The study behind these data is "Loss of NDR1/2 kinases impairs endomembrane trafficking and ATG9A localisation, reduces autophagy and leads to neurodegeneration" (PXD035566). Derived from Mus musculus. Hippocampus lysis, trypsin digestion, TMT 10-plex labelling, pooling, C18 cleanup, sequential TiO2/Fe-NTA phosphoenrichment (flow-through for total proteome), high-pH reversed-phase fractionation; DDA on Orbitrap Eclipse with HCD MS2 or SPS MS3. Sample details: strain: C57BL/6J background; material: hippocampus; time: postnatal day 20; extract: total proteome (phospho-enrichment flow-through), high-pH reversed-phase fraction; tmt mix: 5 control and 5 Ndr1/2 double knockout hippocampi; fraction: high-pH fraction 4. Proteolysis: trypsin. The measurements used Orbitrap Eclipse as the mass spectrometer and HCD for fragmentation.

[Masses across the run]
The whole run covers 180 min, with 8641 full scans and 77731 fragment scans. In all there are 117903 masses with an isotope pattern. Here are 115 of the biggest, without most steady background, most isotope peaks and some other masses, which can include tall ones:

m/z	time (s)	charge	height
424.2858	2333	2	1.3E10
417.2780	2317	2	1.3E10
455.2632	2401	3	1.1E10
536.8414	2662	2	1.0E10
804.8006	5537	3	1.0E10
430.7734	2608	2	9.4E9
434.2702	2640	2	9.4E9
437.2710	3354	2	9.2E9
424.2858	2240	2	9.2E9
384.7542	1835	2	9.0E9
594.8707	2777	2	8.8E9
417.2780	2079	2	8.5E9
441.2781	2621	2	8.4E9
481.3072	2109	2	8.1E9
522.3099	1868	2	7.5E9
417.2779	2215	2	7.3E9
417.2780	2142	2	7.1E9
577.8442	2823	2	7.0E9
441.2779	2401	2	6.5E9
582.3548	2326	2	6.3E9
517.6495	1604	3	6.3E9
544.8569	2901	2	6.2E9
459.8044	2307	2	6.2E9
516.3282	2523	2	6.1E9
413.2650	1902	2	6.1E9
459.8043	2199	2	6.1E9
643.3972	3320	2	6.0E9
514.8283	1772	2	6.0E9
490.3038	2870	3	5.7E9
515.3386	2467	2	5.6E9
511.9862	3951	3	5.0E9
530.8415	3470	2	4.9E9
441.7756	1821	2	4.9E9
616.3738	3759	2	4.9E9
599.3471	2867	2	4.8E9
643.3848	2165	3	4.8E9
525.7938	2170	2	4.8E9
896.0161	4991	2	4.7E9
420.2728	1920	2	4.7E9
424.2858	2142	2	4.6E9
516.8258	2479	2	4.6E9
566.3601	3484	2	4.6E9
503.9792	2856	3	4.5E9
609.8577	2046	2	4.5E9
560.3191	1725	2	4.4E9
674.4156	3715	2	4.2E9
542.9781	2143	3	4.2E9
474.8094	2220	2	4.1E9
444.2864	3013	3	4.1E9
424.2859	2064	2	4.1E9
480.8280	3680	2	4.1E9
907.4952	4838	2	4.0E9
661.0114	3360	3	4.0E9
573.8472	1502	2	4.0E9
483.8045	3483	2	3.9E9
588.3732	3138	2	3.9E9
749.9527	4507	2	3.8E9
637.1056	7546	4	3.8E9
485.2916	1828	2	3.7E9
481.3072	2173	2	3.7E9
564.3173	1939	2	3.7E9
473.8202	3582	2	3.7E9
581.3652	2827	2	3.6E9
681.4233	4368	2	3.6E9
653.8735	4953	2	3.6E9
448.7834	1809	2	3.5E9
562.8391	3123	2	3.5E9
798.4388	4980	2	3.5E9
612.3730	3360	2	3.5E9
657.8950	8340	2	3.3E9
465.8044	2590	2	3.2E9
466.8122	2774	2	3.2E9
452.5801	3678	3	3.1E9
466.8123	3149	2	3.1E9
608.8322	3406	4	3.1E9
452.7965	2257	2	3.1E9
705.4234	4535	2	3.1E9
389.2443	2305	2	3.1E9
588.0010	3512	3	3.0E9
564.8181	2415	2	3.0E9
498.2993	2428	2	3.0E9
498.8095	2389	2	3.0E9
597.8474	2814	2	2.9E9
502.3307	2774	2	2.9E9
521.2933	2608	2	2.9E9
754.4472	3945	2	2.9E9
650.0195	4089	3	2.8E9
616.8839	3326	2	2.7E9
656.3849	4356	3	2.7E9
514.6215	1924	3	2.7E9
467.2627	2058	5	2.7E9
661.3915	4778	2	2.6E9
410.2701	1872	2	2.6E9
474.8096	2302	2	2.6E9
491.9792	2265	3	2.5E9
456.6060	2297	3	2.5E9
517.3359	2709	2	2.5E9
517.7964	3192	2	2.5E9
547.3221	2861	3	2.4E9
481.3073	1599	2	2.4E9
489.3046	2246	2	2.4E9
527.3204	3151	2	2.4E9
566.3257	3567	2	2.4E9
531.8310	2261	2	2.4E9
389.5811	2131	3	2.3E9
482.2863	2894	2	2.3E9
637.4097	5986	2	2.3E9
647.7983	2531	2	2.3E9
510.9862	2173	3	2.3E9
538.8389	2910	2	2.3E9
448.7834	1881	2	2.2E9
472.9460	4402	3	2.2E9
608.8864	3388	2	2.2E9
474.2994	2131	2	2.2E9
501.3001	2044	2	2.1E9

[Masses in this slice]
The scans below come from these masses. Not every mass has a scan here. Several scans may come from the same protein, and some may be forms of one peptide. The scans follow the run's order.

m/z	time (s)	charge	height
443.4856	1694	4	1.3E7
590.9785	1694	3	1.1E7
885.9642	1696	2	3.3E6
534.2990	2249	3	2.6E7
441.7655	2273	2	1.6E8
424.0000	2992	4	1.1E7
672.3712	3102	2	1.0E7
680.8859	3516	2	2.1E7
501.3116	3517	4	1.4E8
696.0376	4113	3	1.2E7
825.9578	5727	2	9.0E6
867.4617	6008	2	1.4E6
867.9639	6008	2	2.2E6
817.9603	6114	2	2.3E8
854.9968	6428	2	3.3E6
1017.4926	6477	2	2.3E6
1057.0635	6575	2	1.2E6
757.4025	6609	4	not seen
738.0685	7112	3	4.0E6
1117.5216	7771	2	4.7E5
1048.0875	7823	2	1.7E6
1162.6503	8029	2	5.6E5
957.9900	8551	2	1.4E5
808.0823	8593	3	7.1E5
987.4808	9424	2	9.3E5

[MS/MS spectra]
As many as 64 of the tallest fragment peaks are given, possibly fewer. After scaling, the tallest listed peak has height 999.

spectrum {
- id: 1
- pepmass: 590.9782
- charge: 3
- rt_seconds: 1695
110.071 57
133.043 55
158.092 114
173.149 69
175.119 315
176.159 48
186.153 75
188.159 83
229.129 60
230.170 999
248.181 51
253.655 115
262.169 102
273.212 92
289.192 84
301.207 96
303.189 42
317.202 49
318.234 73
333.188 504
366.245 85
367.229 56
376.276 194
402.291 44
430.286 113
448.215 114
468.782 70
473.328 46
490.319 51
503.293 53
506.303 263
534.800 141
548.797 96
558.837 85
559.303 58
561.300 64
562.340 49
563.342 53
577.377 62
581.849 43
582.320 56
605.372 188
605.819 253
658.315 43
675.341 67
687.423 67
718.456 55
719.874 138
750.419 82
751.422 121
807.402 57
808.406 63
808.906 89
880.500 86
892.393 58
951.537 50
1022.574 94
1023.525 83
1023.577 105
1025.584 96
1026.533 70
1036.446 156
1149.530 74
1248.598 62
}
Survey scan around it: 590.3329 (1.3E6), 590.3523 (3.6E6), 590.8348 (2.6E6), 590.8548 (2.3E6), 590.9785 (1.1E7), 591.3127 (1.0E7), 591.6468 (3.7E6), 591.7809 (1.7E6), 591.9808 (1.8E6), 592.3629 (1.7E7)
Peptide matches:
#1 (tmt)-HRVIGSGC(cam)NLDSAR: 99%
Fragment annotation: [(110.071, "immonium H"), (133.043, "immonium C(cam)"), (158.092, "y1-NH3"), (175.119, "y1"), (229.129, "y2-NH3"), (230.170, "whole tag"), (253.655, "b2-NH3 2+"), (262.169, "b2 2+"), (303.189, "b3-NH3 2+"), (333.188, "y3"), (367.229, "b1"), (448.215, "y4"), (468.782, "b7 2+"), (506.303, "b2-NH3"), (548.797, "b8 2+"), (561.300, "y5"), (605.372, "b3-NH3"), (605.819, "b9 2+"), (658.315, "y6-NH3"), (675.341, "y6"), (718.456, "b4-NH3"), (719.874, "b11 2+"), (892.393, "y8"), (1036.446, "y10"), (1149.530, "y11"), (1248.598, "y12")]

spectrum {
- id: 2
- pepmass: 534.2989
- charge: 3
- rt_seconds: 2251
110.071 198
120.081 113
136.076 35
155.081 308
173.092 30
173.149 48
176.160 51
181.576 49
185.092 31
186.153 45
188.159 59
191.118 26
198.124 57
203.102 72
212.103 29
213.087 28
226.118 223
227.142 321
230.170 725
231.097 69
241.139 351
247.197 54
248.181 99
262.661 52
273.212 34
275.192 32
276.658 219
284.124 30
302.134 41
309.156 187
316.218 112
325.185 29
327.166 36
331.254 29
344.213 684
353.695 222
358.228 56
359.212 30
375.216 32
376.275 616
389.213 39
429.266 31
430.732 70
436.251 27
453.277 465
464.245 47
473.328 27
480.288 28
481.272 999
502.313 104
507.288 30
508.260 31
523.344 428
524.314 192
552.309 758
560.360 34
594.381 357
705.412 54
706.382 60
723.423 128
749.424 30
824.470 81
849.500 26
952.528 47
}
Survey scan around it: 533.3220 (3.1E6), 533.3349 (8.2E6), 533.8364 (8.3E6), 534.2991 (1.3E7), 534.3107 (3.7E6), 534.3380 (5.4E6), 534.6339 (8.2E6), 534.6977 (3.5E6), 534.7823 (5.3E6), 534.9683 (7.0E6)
Peptide matches:
#1 (tmt)-NHAPGATEAFK(tmt): 99%
Fragment annotation: [(110.071, "immonium H"), (120.081, "immonium F"), (155.081, "int. PG"), (173.092, "int. AT"), (203.102, "int. TE-CO"), (213.087, "int. TE-H2O"), (226.118, "int. APG"), (230.170, "whole tag"), (231.097, "int. TE"), (241.139, "b2 2+"), (276.658, "b3 2+"), (284.124, "int. ATE-H2O"), (302.134, "int. ATE"), (316.218, "a1"), (325.185, "b4 2+"), (327.166, "int. PGAT"), (344.213, "b1"), (353.695, "b5 2+"), (376.275, "y1"), (389.213, "b6 2+"), (430.732, "b7-H2O 2+"), (453.277, "a2"), (464.245, "b2-NH3"), (481.272, "b2"), (523.344, "y2"), (524.314, "a3"), (552.309, "b3"), (594.381, "y3"), (705.412, "y4-H2O"), (706.382, "b5"), (723.423, "y4"), (824.470, "y5"), (952.528, "y7")]

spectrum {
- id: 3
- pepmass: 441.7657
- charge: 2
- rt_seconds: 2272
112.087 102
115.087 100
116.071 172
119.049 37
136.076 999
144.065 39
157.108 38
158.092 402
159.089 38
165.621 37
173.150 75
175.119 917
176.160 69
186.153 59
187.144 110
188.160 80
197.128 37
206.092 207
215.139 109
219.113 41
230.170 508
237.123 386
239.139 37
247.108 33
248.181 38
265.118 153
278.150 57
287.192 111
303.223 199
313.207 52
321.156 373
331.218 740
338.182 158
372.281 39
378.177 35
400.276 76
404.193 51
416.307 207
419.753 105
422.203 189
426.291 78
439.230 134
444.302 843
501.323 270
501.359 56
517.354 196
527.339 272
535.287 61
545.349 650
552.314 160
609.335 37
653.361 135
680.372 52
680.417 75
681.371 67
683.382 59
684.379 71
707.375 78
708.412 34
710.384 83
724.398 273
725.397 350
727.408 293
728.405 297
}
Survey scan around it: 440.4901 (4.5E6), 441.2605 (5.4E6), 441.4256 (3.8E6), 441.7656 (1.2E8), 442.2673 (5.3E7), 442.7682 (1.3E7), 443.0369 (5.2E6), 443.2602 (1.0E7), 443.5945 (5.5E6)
Peptide matches: unidentified

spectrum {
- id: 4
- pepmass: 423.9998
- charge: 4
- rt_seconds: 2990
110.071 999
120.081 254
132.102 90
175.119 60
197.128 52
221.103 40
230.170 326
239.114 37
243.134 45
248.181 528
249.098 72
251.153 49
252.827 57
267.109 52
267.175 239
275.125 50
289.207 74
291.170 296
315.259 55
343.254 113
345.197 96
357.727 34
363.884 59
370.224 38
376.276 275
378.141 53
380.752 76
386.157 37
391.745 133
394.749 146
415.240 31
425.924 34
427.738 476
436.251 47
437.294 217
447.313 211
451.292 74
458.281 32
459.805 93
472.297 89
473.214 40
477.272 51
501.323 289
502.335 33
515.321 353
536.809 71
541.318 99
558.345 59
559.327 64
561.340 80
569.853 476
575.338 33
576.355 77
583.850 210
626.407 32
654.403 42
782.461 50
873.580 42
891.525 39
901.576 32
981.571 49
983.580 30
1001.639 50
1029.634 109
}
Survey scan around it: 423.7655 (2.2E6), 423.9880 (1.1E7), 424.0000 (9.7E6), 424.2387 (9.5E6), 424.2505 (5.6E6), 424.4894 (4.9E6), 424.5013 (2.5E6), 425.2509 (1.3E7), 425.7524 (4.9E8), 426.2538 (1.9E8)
Peptide matches:
#1 (tmt)-DRVRDVFEAK(tmt): 99%
Fragment annotation: [(120.081, "immonium F"), (230.170, "whole tag"), (251.153, "b2 2+"), (252.827, "b4 3+"), (291.170, "b5 3+"), (345.197, "b1"), (370.224, "b4-NH3 2+"), (376.276, "y1"), (427.738, "b5-NH3 2+"), (436.251, "b5 2+"), (447.313, "y2"), (477.272, "b6-NH3 2+"), (558.345, "y3-H2O"), (576.355, "y3")]

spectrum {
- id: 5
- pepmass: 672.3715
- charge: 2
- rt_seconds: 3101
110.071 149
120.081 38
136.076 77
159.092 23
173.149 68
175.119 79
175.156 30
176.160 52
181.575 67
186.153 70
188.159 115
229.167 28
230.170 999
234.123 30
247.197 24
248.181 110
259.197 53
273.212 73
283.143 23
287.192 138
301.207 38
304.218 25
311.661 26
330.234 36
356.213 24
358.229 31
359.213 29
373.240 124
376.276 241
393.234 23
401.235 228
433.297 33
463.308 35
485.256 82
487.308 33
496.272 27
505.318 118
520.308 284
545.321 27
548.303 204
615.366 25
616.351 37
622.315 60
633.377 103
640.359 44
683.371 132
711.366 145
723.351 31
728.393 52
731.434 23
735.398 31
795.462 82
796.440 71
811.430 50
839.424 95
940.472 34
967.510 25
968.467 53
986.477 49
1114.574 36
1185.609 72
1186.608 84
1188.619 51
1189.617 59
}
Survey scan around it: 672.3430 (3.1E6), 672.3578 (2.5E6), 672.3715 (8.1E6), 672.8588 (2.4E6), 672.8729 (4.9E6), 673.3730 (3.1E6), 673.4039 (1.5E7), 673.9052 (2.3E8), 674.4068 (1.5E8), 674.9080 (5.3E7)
Peptide matches:
#1 (tmt)-GNFYQEK(tmt): 99%
Fragment annotation: [(120.081, "immonium F"), (136.076, "immonium Y"), (230.170, "whole tag"), (259.197, "a1"), (287.192, "b1"), (373.240, "a2"), (376.276, "y1"), (401.235, "b2"), (487.308, "y2-H2O"), (505.318, "y2"), (520.308, "a3"), (548.303, "b3"), (615.366, "y3-H2O"), (616.351, "y3-NH3"), (633.377, "y3"), (683.371, "a4"), (711.366, "b4"), (796.440, "y4"), (811.430, "a5"), (839.424, "b5"), (940.472, "a6"), (968.467, "b6")]

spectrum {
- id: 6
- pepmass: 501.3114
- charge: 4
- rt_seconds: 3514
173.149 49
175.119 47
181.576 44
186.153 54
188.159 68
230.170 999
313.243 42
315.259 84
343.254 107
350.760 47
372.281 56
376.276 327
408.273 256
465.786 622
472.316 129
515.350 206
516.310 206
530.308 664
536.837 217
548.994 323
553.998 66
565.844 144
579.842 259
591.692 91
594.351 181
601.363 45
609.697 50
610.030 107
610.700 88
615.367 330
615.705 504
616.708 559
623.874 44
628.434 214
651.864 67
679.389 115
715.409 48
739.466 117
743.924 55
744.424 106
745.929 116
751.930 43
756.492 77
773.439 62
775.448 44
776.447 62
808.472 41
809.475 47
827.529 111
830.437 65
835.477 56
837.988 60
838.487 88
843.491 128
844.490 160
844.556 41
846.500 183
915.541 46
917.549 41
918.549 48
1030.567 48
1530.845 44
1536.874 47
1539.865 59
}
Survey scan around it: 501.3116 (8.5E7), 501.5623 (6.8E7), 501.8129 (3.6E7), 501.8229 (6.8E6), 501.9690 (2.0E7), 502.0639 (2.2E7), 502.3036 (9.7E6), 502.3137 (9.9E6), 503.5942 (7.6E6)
Peptide matches:
#1 (tmt)-LK(tmt)DDEVAQLRK(tmt): 99%
Fragment annotation: [(230.170, "whole tag"), (315.259, "a1"), (343.254, "b1"), (350.760, "b2 2+"), (376.276, "y1"), (408.273, "b3 2+"), (465.786, "b4 2+"), (472.316, "y6 2+"), (515.350, "y2-NH3"), (530.308, "b5 2+"), (536.837, "y7 2+"), (553.998, "y10 3+"), (579.842, "b6 2+"), (594.351, "y8 2+"), (628.434, "y3-NH3"), (651.864, "y9 2+"), (679.389, "b8 2+"), (756.492, "y4-NH3"), (827.529, "y5-NH3"), (844.556, "y5")]

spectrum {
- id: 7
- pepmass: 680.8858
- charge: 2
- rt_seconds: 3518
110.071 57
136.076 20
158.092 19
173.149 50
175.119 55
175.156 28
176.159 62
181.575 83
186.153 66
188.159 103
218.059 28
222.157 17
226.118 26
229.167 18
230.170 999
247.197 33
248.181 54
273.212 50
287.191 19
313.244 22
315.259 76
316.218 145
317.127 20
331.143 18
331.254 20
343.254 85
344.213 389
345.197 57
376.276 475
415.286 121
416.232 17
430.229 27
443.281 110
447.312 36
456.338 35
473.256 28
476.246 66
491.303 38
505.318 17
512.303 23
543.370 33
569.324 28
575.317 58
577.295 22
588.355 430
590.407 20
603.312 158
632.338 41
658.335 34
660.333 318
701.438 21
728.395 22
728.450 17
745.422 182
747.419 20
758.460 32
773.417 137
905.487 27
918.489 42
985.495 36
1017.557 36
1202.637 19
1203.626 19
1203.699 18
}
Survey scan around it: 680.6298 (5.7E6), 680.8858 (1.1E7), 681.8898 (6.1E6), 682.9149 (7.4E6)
Peptide matches:
#1 (tmt)-NVC(cam)GIPDK(tmt): 99%
Fragment annotation: [(218.059, "int. C(cam)G"), (230.170, "whole tag"), (316.218, "a1"), (317.127, "int. VC(cam)G"), (331.143, "int. C(cam)GI"), (344.213, "b1"), (376.276, "y1"), (415.286, "a2"), (443.281, "b2"), (491.303, "y2"), (575.317, "a3"), (588.355, "y3"), (603.312, "b3"), (632.338, "a4"), (660.333, "b4"), (701.438, "y4"), (745.422, "a5"), (758.460, "y5"), (773.417, "b5"), (918.489, "y6"), (985.495, "b7"), (1017.557, "y7")]

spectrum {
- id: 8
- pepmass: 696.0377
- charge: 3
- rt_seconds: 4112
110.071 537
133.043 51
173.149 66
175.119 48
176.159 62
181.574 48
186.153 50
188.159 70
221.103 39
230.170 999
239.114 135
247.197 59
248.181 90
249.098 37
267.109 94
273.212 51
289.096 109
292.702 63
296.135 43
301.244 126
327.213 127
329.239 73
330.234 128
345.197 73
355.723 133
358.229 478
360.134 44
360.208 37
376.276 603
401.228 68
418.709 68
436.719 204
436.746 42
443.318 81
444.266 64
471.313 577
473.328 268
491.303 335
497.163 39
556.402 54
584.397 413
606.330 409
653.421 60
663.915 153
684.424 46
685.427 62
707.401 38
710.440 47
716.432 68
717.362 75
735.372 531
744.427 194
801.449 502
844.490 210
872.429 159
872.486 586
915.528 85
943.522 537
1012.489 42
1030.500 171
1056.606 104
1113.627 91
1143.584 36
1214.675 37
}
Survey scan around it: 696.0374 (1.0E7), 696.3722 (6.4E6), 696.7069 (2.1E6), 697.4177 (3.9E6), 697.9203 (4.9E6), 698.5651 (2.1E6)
Peptide matches:
#1 (tmt)-QLLC(cam)GAAIGTHEDDK(tmt): 99%
Fragment annotation: [(110.071, "immonium H"), (133.043, "immonium C(cam)"), (221.103, "int. TH-H2O"), (230.170, "whole tag"), (239.114, "int. TH"), (249.098, "int. HE-H2O"), (267.109, "int. HE"), (289.096, "int. C(cam)GA"), (296.135, "int. GTH"), (330.234, "a1"), (358.229, "b1"), (360.134, "int. C(cam)GAA"), (376.276, "y1"), (436.719, "y5 2+"), (443.318, "a2"), (471.313, "b2"), (491.303, "y2"), (497.163, "int. HEDD"), (556.402, "a3"), (584.397, "b3"), (606.330, "y3"), (716.432, "a4"), (717.362, "y4-H2O"), (735.372, "y4"), (744.427, "b4"), (801.449, "b5"), (844.490, "a6"), (872.429, "y5"), (872.486, "b6"), (915.528, "a7"), (943.522, "b7"), (1012.489, "y7-H2O"), (1030.500, "y7"), (1056.606, "b8"), (1113.627, "b9"), (1143.584, "y8"), (1214.675, "b10")]

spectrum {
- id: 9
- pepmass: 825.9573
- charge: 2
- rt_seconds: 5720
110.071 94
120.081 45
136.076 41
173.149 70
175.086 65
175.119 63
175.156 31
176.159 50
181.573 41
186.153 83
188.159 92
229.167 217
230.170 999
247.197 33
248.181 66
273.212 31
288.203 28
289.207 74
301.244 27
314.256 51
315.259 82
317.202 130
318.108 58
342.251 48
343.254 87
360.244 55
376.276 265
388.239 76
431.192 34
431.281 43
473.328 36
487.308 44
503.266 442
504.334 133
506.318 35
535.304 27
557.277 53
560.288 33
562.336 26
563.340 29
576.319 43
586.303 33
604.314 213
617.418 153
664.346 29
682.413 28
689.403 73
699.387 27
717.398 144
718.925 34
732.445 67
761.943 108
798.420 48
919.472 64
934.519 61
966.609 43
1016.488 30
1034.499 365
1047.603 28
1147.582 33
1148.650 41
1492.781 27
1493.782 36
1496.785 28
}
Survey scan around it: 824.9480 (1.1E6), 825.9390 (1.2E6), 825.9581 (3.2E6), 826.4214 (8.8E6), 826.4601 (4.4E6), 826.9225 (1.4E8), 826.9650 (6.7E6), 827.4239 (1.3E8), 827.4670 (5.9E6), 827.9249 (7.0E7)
Peptide matches:
#1 (tmt)-SADTLW(ox)DIQK(tmt): 90%
Fragment annotation: [(230.170, "whole tag"), (289.207, "a1"), (317.202, "b1"), (318.108, "int. W(ox)D"), (360.244, "a2"), (376.276, "y1"), (388.239, "b2"), (431.192, "int. LW(ox)D"), (487.308, "y2-NH3"), (503.266, "b3"), (504.334, "y2"), (576.319, "a4"), (586.303, "b4-H2O"), (604.314, "b4"), (617.418, "y3"), (689.403, "a5"), (699.387, "b5-H2O"), (717.398, "b5"), (732.445, "y4"), (919.472, "b6"), (934.519, "y5"), (1016.488, "b7-H2O"), (1034.499, "b7"), (1047.603, "y6"), (1147.582, "b8"), (1148.650, "y7")]

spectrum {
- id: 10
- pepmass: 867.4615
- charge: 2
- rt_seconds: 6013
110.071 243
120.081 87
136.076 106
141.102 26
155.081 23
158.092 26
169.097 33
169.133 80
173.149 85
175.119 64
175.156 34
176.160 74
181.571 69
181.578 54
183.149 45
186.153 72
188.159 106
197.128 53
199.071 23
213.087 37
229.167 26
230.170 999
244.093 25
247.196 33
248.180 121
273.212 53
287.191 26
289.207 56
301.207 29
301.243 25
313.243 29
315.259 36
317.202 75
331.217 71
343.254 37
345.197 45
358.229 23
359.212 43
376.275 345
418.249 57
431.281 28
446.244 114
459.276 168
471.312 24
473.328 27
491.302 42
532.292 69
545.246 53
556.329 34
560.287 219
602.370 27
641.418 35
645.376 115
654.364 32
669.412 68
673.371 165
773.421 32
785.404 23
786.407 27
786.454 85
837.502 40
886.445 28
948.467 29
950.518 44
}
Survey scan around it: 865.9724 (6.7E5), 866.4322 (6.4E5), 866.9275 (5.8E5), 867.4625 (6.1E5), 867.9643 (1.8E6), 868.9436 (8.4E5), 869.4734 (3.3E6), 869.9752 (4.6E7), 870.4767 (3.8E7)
Peptide matches:
#1 (tmt)-SENLIYMYDK(tmt): 99%
Fragment annotation: [(136.076, "immonium Y"), (230.170, "whole tag"), (289.207, "a1"), (317.202, "b1"), (376.275, "y1"), (418.249, "a2"), (446.244, "b2"), (491.302, "y2"), (532.292, "a3"), (560.287, "b3"), (645.376, "a4"), (654.364, "y3"), (673.371, "b4"), (785.404, "y4"), (786.454, "b5"), (948.467, "y5")]

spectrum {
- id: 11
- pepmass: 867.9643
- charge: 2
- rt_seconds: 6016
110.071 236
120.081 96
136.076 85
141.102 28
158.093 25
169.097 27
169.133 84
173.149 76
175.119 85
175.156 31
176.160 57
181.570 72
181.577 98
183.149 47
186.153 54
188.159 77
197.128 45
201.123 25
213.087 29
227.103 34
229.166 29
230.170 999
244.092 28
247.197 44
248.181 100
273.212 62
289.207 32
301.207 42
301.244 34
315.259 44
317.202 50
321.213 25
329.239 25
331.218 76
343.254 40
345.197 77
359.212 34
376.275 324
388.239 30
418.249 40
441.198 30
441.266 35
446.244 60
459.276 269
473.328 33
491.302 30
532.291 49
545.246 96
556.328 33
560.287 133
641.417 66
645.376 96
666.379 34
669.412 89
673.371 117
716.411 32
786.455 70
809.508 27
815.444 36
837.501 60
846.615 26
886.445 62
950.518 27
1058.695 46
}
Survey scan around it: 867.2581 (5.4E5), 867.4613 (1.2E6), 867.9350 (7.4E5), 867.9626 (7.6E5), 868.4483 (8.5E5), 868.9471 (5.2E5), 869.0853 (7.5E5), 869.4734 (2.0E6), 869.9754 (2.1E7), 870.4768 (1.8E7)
Peptide matches:
#1 (tmt)-SENLIYMYDK(tmt) picked at isotope +1: 99%
Fragment annotation: [(136.076, "immonium Y"), (230.170, "whole tag"), (289.207, "a1"), (317.202, "b1"), (376.275, "y1"), (418.249, "a2"), (446.244, "b2"), (491.302, "y2"), (532.291, "a3"), (560.287, "b3"), (645.376, "a4"), (673.371, "b4"), (786.455, "b5")]

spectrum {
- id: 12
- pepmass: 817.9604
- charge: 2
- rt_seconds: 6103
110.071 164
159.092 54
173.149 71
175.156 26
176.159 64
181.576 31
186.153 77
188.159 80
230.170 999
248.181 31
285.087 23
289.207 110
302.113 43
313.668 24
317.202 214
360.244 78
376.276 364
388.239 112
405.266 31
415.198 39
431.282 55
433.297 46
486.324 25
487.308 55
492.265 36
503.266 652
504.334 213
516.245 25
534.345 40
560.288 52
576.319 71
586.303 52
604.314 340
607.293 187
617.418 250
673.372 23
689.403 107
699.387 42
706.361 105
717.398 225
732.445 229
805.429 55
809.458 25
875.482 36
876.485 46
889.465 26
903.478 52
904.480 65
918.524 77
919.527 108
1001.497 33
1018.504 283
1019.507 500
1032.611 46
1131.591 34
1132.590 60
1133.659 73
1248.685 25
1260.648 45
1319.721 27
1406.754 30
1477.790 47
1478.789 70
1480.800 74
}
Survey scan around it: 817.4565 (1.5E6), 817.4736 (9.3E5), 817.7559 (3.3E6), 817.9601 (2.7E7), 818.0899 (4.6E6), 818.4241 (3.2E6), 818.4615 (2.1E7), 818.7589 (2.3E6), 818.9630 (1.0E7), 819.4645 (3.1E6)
Compared with scan 9, the neutral mass is about 15.99 Da lighter. Shared peaks include scan 9's b2, b3, b4, b5, y1, y2, y3 and y4. Moved by the same mass: scan 9's b6 to 903.478, b7 to 1018.504, b8 to 1131.591, y5 to 918.524.
Peptide matches:
#1 (tmt)-SADTLWDIQK(tmt): 99%
Fragment annotation: [(159.092, "immonium W"), (230.170, "whole tag"), (289.207, "a1"), (302.113, "int. WD"), (317.202, "b1"), (360.244, "a2"), (376.276, "y1"), (388.239, "b2"), (415.198, "int. LWD"), (486.324, "y2-H2O"), (487.308, "y2-NH3"), (503.266, "b3"), (504.334, "y2"), (516.245, "int. DTLW"), (576.319, "a4"), (586.303, "b4-H2O"), (604.314, "b4"), (617.418, "y3"), (689.403, "a5"), (699.387, "b5-H2O"), (717.398, "b5"), (732.445, "y4"), (875.482, "a6"), (903.478, "b6"), (918.524, "y5"), (1018.504, "b7"), (1131.591, "b8")]

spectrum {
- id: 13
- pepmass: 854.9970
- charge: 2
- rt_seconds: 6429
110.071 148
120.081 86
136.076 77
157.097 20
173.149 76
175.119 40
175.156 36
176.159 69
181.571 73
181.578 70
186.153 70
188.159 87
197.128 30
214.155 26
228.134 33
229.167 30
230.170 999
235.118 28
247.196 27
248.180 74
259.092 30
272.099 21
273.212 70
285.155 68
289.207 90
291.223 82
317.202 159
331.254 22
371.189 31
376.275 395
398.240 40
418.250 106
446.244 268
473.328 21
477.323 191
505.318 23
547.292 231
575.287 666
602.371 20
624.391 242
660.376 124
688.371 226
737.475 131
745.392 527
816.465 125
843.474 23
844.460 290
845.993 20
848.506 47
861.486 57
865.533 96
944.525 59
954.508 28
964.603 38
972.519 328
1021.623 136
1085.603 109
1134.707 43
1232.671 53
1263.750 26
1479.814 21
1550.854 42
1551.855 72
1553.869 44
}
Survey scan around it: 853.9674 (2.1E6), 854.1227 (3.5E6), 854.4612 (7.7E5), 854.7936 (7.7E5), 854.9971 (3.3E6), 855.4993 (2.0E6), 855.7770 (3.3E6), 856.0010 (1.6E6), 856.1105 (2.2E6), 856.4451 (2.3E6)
Peptide matches:
#1 (tmt)-SEEIGVQIFTK(tmt): 99%
Fragment annotation: [(120.081, "immonium F"), (157.097, "int. GV"), (228.134, "int. VQ"), (230.170, "whole tag"), (259.092, "int. EE"), (285.155, "int. GVQ"), (289.207, "a1"), (317.202, "b1"), (376.275, "y1"), (398.240, "int. IGVQ"), (418.250, "a2"), (446.244, "b2"), (477.323, "y2"), (547.292, "a3"), (575.287, "b3"), (624.391, "y3"), (660.376, "a4"), (688.371, "b4"), (737.475, "y4"), (745.392, "b5"), (816.465, "a6"), (844.460, "b6"), (845.993, "p-H2O 2+"), (848.506, "y5-NH3"), (865.533, "y5"), (944.525, "a7"), (954.508, "b7-H2O"), (964.603, "y6"), (972.519, "b7"), (1021.623, "y7"), (1085.603, "b8"), (1134.707, "y8"), (1232.671, "b9"), (1263.750, "y9")]

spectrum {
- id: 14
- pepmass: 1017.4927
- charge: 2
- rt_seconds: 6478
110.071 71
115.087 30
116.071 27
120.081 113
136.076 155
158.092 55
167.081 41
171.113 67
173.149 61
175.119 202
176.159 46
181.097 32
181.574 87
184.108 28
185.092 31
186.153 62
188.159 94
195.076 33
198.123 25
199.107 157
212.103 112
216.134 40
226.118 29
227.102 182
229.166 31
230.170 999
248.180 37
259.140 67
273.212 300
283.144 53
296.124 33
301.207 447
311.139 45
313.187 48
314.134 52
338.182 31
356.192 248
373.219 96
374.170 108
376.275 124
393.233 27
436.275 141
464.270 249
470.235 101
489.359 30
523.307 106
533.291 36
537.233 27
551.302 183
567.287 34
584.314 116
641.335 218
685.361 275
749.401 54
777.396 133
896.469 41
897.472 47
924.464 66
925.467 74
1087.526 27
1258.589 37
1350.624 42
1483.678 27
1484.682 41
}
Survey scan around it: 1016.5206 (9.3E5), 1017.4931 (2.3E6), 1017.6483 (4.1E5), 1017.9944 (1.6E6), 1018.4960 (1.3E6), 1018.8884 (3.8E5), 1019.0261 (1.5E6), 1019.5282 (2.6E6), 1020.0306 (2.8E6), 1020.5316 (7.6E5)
Peptide matches:
#1 (tmt)-AYSPEFYFDTPNPTR: 99%
Fragment annotation: [(120.081, "immonium F"), (136.076, "immonium Y"), (158.092, "y1-NH3"), (167.081, "int. SP-H2O"), (171.113, "int. TP-CO"), (175.119, "y1"), (181.097, "int. TP-H2O"), (184.108, "int. PN-CO"), (185.092, "int. SP"), (199.107, "int. TP"), (212.103, "int. PN"), (227.102, "int. PE"), (230.170, "whole tag"), (259.140, "y2-NH3"), (273.212, "a1"), (283.144, "int. FY-CO"), (296.124, "int. SPE-H2O"), (301.207, "b1"), (311.139, "int. FY"), (314.134, "int. SPE"), (356.192, "y3-NH3"), (373.219, "y3"), (374.170, "int. PEF"), (436.275, "a2"), (464.270, "b2"), (470.235, "y4-NH3"), (523.307, "a3"), (533.291, "b3-H2O"), (537.233, "int. PEFY"), (551.302, "b3"), (567.287, "y5-NH3"), (584.314, "y5"), (685.361, "y6"), (749.401, "a5"), (777.396, "b5"), (896.469, "a6"), (897.472, "a6 iso1"), (924.464, "b6"), (925.467, "b6 iso1"), (1087.526, "b7"), (1483.678, "y12"), (1484.682, "y12 iso1")]

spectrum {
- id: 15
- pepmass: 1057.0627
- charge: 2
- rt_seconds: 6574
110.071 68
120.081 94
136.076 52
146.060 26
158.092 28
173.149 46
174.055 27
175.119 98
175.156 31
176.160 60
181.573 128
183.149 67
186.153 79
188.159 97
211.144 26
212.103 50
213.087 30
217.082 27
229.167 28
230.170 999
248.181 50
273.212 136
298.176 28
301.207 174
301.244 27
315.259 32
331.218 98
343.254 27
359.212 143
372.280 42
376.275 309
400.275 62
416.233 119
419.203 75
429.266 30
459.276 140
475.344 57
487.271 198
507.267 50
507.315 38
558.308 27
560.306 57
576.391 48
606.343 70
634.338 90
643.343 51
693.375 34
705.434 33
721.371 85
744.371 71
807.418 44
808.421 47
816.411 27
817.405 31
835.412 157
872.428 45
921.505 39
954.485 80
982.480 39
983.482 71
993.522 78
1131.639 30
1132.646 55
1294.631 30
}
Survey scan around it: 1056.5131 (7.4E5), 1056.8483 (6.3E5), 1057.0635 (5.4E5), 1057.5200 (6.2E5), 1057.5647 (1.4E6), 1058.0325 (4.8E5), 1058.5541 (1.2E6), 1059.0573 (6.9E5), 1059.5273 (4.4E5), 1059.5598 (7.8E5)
Peptide matches:
#1 (tmt)-EGAFSNFPISEETVK(tmt): 99%
Fragment annotation: [(120.081, "immonium F"), (230.170, "whole tag"), (298.176, "int. PIS"), (331.218, "a1"), (359.212, "b1"), (376.275, "y1"), (416.233, "b2"), (459.276, "a3"), (475.344, "y2"), (487.271, "b3"), (576.391, "y3"), (606.343, "a4"), (634.338, "b4"), (693.375, "a5"), (705.434, "y4"), (721.371, "b5"), (807.418, "a6"), (817.405, "b6-H2O"), (835.412, "b6"), (921.505, "y6"), (954.485, "a7"), (982.480, "b7"), (1131.639, "y8")]

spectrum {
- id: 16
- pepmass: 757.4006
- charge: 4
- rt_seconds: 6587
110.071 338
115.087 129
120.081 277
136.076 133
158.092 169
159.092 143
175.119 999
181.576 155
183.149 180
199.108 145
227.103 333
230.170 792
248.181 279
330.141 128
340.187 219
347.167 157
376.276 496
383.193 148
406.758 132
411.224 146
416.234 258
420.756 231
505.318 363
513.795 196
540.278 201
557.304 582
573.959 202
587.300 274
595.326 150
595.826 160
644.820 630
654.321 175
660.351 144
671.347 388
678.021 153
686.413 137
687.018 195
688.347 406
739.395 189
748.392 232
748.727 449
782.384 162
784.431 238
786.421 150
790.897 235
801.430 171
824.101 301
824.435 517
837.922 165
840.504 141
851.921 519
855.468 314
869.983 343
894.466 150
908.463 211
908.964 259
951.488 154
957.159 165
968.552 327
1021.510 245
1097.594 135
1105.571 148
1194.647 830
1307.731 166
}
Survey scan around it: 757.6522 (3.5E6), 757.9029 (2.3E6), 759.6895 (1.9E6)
Peptide matches:
#1 (tmt)-GENGTLSREDFQRIPELAINPLGDR: 99%
Fragment annotation: [(120.081, "immonium F"), (158.092, "y1-NH3"), (175.119, "y1"), (199.108, "int. PE-CO"), (227.103, "int. PE"), (230.170, "whole tag"), (330.141, "y3-NH3"), (340.187, "int. IPE"), (347.167, "y3"), (383.193, "int. PLGD"), (411.224, "int. PELA"), (416.234, "b2"), (540.278, "y5-NH3"), (557.304, "y5"), (573.959, "b13 3+"), (587.300, "b4"), (644.820, "b10 2+"), (654.321, "y6-NH3"), (660.351, "a5"), (671.347, "y6"), (687.018, "b16 3+"), (688.347, "b5"), (748.392, "b18 3+"), (748.727, "b18 3+ iso1"), (782.384, "b12 2+"), (784.431, "y7"), (801.430, "b6"), (824.101, "b20 3+"), (824.435, "b20 3+ iso1"), (851.921, "b13-NH3 2+"), (855.468, "y8"), (869.983, "y15 2+"), (908.463, "b14-NH3 2+"), (908.964, "b14-NH3 2+ iso1"), (951.488, "b24 3+"), (968.552, "y9"), (1021.510, "b16-NH3 2+"), (1097.594, "y10"), (1194.647, "y11"), (1307.731, "y12")]

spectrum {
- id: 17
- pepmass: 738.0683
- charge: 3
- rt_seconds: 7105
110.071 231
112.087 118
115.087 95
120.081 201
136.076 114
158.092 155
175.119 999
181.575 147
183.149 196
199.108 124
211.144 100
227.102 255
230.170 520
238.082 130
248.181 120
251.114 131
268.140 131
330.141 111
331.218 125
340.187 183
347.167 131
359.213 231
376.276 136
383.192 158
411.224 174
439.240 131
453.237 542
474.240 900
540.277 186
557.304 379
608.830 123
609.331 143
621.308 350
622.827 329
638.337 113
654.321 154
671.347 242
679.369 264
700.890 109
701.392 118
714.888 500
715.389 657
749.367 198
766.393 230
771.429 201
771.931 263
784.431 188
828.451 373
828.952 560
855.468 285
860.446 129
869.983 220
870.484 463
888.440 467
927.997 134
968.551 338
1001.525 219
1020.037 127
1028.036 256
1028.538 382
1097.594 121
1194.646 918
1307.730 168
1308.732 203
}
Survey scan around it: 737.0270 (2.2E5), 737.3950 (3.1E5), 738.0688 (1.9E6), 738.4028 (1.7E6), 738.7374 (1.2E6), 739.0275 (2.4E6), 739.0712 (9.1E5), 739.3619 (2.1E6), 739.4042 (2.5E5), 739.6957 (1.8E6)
Against scan 16, the neutral mass is about 814.39 Da lighter. The peaks in common include scan 16's y6, y7, y8, y9, y10, y11, y12 and y15 2+.
Peptide matches:
#1 (tmt)-EDFQRIPELAINPLGDR: 99%
Fragment annotation: [(112.087, "immonium R-NH3"), (120.081, "immonium F"), (158.092, "y1-NH3"), (175.119, "y1"), (183.149, "int. IP-CO"), (199.108, "int. PE-CO"), (211.144, "int. IP"), (227.102, "int. PE"), (230.170, "whole tag"), (330.141, "y3-NH3"), (331.218, "a1"), (340.187, "int. IPE"), (347.167, "y3"), (359.213, "b1"), (383.192, "int. PLGD"), (411.224, "int. PELA"), (453.237, "b5 2+"), (474.240, "b2"), (540.277, "y5-NH3"), (557.304, "y5"), (621.308, "b3"), (622.827, "b8 2+"), (654.321, "y6-NH3"), (671.347, "y6"), (679.369, "b9 2+"), (714.888, "b10 2+"), (715.389, "b10 2+ iso1"), (749.367, "b4"), (771.429, "b11 2+"), (771.931, "b11 2+ iso1"), (784.431, "y7"), (828.451, "b12 2+"), (828.952, "b12 2+ iso1"), (855.468, "y8"), (869.983, "y15 2+"), (888.440, "b5-NH3"), (968.551, "y9"), (1001.525, "b6-NH3"), (1097.594, "y10"), (1194.646, "y11"), (1307.730, "y12"), (1308.732, "y12 iso1")]

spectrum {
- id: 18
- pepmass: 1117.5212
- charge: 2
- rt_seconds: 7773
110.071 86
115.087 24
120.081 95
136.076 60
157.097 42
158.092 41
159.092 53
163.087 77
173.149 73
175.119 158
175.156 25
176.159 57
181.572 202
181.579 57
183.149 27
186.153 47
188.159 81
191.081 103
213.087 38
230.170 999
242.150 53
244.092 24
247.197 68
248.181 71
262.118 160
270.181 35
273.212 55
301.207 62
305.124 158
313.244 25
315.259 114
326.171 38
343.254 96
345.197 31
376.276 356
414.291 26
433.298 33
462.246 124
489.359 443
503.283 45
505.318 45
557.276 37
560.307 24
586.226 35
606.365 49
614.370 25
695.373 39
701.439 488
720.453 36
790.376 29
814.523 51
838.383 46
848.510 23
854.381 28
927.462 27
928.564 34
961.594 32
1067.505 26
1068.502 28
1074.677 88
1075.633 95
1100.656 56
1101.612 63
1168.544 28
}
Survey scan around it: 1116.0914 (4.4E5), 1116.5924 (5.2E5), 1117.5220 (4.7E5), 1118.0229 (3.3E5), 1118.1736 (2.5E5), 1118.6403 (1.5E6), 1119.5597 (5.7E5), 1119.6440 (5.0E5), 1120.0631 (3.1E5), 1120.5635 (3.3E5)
Peptide matches:
#1 (tmt)-IC(cam)GYTQDLTDNFDWTR: 90%
Fragment annotation: [(120.081, "immonium F"), (136.076, "immonium Y"), (158.092, "y1-NH3"), (159.092, "immonium W"), (175.119, "y1"), (230.170, "whole tag"), (315.259, "a1"), (343.254, "b1"), (462.246, "y3"), (503.283, "b2"), (560.307, "b3"), (838.383, "y6"), (1067.505, "b7"), (1068.502, "b7 iso1")]

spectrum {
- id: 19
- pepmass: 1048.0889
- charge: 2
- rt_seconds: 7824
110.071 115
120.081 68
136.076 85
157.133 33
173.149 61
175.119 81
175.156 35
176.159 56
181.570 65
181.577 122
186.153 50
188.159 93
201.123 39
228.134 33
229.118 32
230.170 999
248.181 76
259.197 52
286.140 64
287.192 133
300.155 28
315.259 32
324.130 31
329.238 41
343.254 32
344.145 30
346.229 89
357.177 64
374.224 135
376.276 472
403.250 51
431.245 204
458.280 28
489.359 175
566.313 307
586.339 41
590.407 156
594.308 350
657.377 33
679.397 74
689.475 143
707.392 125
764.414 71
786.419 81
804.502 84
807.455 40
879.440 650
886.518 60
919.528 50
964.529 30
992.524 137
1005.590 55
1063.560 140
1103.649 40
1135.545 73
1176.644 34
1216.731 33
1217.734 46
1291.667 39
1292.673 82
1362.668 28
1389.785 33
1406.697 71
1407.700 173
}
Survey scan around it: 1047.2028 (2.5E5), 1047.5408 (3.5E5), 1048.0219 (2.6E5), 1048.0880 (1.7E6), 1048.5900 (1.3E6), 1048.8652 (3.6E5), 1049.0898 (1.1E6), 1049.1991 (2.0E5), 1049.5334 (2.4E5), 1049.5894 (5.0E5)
Peptide matches:
#1 (tmt)-GSGYLGDIAIDDVTLK(tmt): 99%
Fragment annotation: [(136.076, "immonium Y"), (201.123, "int. VT"), (229.118, "int. DI"), (230.170, "whole tag"), (259.197, "a1"), (286.140, "int. LGD"), (287.192, "b1"), (300.155, "int. DIA"), (344.145, "int. IDD"), (346.229, "a2"), (357.177, "int. GDIA"), (374.224, "b2"), (376.276, "y1"), (403.250, "a3"), (431.245, "b3"), (489.359, "y2"), (566.313, "a4"), (590.407, "y3"), (594.308, "b4"), (657.377, "y10-H2O 2+"), (679.397, "a5"), (689.475, "y4"), (707.392, "b5"), (764.414, "b6"), (804.502, "y5"), (879.440, "b7"), (919.528, "y6"), (964.529, "a8"), (992.524, "b8"), (1063.560, "b9"), (1103.649, "y8"), (1176.644, "b10"), (1216.731, "y9"), (1217.734, "y9 iso1"), (1291.667, "b11"), (1406.697, "b12")]

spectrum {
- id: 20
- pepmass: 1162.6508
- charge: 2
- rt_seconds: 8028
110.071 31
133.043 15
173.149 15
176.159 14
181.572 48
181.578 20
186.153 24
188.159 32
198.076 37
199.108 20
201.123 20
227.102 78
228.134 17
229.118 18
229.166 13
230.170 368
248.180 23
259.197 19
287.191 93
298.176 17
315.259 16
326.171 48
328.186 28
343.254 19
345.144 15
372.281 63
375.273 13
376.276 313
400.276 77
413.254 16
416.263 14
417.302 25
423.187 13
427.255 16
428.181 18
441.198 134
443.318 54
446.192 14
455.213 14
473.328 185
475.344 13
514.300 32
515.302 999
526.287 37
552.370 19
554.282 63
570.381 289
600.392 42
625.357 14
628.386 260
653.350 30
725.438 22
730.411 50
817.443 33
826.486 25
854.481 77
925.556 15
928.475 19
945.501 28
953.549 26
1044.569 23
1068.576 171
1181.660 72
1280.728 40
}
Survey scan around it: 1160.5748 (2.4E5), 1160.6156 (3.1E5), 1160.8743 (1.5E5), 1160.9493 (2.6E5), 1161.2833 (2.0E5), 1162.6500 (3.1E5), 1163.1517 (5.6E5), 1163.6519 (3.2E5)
Peptide matches:
#1 (tmt)-GLDIPEVDLVVQSC(cam)PPK(tmt): 99%
Fragment annotation: [(133.043, "immonium C(cam)"), (199.108, "int. PE-CO"), (201.123, "int. LD-CO"), (227.102, "int. PE"), (228.134, "int. VQ"), (229.118, "int. LD"), (230.170, "whole tag"), (259.197, "a1"), (287.191, "b1"), (326.171, "int. DIP"), (328.186, "int. VDL"), (372.281, "a2"), (376.276, "y1"), (400.276, "b2"), (427.255, "int. VDLV"), (441.198, "int. PEVD"), (455.213, "int. DIPE"), (473.328, "y2"), (515.302, "b3"), (552.370, "y3-H2O"), (554.282, "int. PEVDL"), (570.381, "y3"), (600.392, "a4"), (628.386, "b4"), (653.350, "int. PEVDLV"), (725.438, "b5"), (730.411, "y4"), (817.443, "y5"), (826.486, "a6"), (854.481, "b6"), (925.556, "a7"), (928.475, "y6-NH3"), (945.501, "y6"), (953.549, "b7"), (1044.569, "y7"), (1068.576, "b8"), (1181.660, "b9"), (1280.728, "b10")]

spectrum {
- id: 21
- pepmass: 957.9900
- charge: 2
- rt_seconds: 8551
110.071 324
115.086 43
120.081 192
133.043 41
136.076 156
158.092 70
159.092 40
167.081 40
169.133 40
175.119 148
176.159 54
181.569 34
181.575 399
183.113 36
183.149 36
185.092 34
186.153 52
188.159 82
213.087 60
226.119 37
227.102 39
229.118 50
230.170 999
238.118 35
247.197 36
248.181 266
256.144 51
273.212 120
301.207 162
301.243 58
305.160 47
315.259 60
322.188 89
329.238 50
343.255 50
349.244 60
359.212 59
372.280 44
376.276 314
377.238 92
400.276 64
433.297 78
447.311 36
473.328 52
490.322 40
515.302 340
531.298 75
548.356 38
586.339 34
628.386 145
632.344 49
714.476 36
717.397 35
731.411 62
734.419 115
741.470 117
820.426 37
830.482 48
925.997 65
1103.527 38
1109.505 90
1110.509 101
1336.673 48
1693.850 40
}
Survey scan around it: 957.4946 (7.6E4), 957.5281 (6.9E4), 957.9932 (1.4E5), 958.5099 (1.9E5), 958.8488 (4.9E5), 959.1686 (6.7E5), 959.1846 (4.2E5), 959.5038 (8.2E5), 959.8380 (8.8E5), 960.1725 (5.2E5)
Peptide matches: unassigned

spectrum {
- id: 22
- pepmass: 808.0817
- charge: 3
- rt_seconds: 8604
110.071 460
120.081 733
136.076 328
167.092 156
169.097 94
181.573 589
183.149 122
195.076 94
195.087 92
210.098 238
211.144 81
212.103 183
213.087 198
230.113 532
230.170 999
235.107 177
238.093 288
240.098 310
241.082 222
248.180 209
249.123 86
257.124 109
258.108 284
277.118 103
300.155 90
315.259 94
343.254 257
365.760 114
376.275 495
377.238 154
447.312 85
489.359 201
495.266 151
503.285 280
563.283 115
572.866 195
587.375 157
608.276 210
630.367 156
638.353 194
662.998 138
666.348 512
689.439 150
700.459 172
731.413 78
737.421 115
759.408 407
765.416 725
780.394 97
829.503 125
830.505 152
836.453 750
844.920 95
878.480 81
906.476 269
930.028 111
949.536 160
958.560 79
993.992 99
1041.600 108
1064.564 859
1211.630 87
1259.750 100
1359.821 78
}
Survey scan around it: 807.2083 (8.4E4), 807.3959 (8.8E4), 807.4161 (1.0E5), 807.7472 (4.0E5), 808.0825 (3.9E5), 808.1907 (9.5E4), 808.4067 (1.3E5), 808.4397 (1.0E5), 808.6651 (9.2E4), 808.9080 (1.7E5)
Peptide matches: unidentified

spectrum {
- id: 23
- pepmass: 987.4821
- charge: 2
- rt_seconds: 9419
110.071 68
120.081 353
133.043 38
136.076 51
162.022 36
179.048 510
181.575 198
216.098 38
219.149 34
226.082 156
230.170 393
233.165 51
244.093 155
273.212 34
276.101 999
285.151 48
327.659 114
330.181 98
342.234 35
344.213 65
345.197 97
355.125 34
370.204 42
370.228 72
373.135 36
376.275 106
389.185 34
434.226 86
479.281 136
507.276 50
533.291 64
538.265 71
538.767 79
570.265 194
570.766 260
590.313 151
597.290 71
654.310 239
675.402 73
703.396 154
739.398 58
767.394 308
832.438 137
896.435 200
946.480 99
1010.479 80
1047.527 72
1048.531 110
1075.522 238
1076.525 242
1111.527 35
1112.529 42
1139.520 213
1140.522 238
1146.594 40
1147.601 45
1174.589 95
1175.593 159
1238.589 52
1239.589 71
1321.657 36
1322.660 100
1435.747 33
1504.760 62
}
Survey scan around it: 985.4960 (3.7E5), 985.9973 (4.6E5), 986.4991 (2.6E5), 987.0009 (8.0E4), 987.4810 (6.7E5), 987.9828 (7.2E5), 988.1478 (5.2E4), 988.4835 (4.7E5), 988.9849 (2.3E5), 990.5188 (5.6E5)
Peptide matches:
#1 (tmt)-GM(ox)YGIENEVFLSLPC(cam): 99%
Fragment annotation: [(120.081, "immonium F"), (133.043, "immonium C(cam)"), (136.076, "immonium Y"), (179.048, "y1"), (230.170, "whole tag"), (276.101, "y2"), (355.125, "int. ENE-H2O"), (370.228, "b2-CH4SO"), (373.135, "int. ENE"), (389.185, "y3"), (434.226, "b2"), (533.291, "b3-CH4SO"), (590.313, "b4-CH4SO"), (597.290, "b3"), (654.310, "b4"), (703.396, "b5-CH4SO"), (739.398, "a5"), (767.394, "b5"), (832.438, "b6-CH4SO"), (896.435, "b6"), (946.480, "b7-CH4SO"), (1010.479, "b7"), (1075.522, "b8-CH4SO"), (1076.525, "b8-CH4SO iso1"), (1111.527, "a8"), (1112.529, "a8 iso1"), (1139.520, "b8"), (1140.522, "b8 iso1"), (1174.589, "b9-CH4SO"), (1238.589, "b9"), (1239.589, "b9 iso1"), (1321.657, "b10-CH4SO")]

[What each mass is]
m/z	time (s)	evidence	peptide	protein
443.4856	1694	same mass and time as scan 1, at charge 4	(tmt)-HRVIGSGC(cam)NLDSAR	Ldhb
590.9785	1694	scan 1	(tmt)-HRVIGSGC(cam)NLDSAR	Ldhb
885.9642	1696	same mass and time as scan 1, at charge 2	(tmt)-HRVIGSGC(cam)NLDSAR	Ldhb
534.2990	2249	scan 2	(tmt)-NHAPGATEAFK(tmt)	Dnajb12
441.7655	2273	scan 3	unknown	-
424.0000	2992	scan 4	(tmt)-DRVRDVFEAK(tmt)	Impdh2
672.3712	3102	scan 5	(tmt)-GNFYQEK(tmt)	Mdga1
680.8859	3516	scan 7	(tmt)-NVC(cam)GIPDK(tmt)	Mdga1
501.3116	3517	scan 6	(tmt)-LK(tmt)DDEVAQLRK(tmt)	Ldhb
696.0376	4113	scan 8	(tmt)-QLLC(cam)GAAIGTHEDDK(tmt)	Impdh2
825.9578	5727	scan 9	(tmt)-SADTLW(ox)DIQK(tmt)	Ldhb
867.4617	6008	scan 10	(tmt)-SENLIYMYDK(tmt)	Tgfbrap1
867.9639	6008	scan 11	(tmt)-SENLIYMYDK(tmt) picked at isotope +1	Tgfbrap1
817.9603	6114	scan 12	(tmt)-SADTLWDIQK(tmt)	Ldhb
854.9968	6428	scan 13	(tmt)-SEEIGVQIFTK(tmt)	Tgfbrap1
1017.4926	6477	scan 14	(tmt)-AYSPEFYFDTPNPTR	Mdga1
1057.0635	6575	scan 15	(tmt)-EGAFSNFPISEETVK(tmt)	Ddx21
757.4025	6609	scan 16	(tmt)-GENGTLSREDFQRIPELAINPLGDR	Chp1
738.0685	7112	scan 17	(tmt)-EDFQRIPELAINPLGDR	Chp1
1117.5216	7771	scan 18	(tmt)-IC(cam)GYTQDLTDNFDWTR	Mdga1
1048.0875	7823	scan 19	(tmt)-GSGYLGDIAIDDVTLK(tmt)	Mdga1
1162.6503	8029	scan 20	(tmt)-GLDIPEVDLVVQSC(cam)PPK(tmt)	Ddx21
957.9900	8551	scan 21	unknown	-
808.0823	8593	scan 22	unknown	-
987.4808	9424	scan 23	(tmt)-GM(ox)YGIENEVFLSLPC(cam)	Ldhb

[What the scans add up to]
- Scans 1, 6, 9, 12 and 23: 4 peptides of L-lactate dehydrogenase B chain (Ldhb, P16125). These scans cover residues 157-170, 280-294 and 309-329 of its 334 residues.
- Scans 4 and 8: 2 peptides of Inosine-5'-monophosphate dehydrogenase 2 (Impdh2, P24547). These scans cover residues 125-134 and 243-257 of its 514 residues.
- Scans 5, 7, 14, 18 and 19: 5 peptides of MAM domain-containing glycosylphosphatidylinositol anchor protein 1 (Mdga1, Q0PMG2). These scans cover residues 145-151, 220-227, 635-649, 761-776 and 898-913 of its 956 residues.
- Scans 10, 11 and 13: 2 peptides of Transforming growth factor-beta receptor-associated protein 1 (Tgfbrap1, Q3UR70). These scans cover residues 553-563 and 793-802 of its 860 residues.
- Scans 15 and 20: 2 peptides of Nucleolar RNA helicase 2 (Ddx21, Q9JIK5). These scans cover residues 257-271 and 572-588 of its 851 residues.
- Scans 16 and 17: 2 peptides of Calcineurin B homologous protein 1 (Chp1, P61022). These scans cover residues 41-65 of its 195 residues.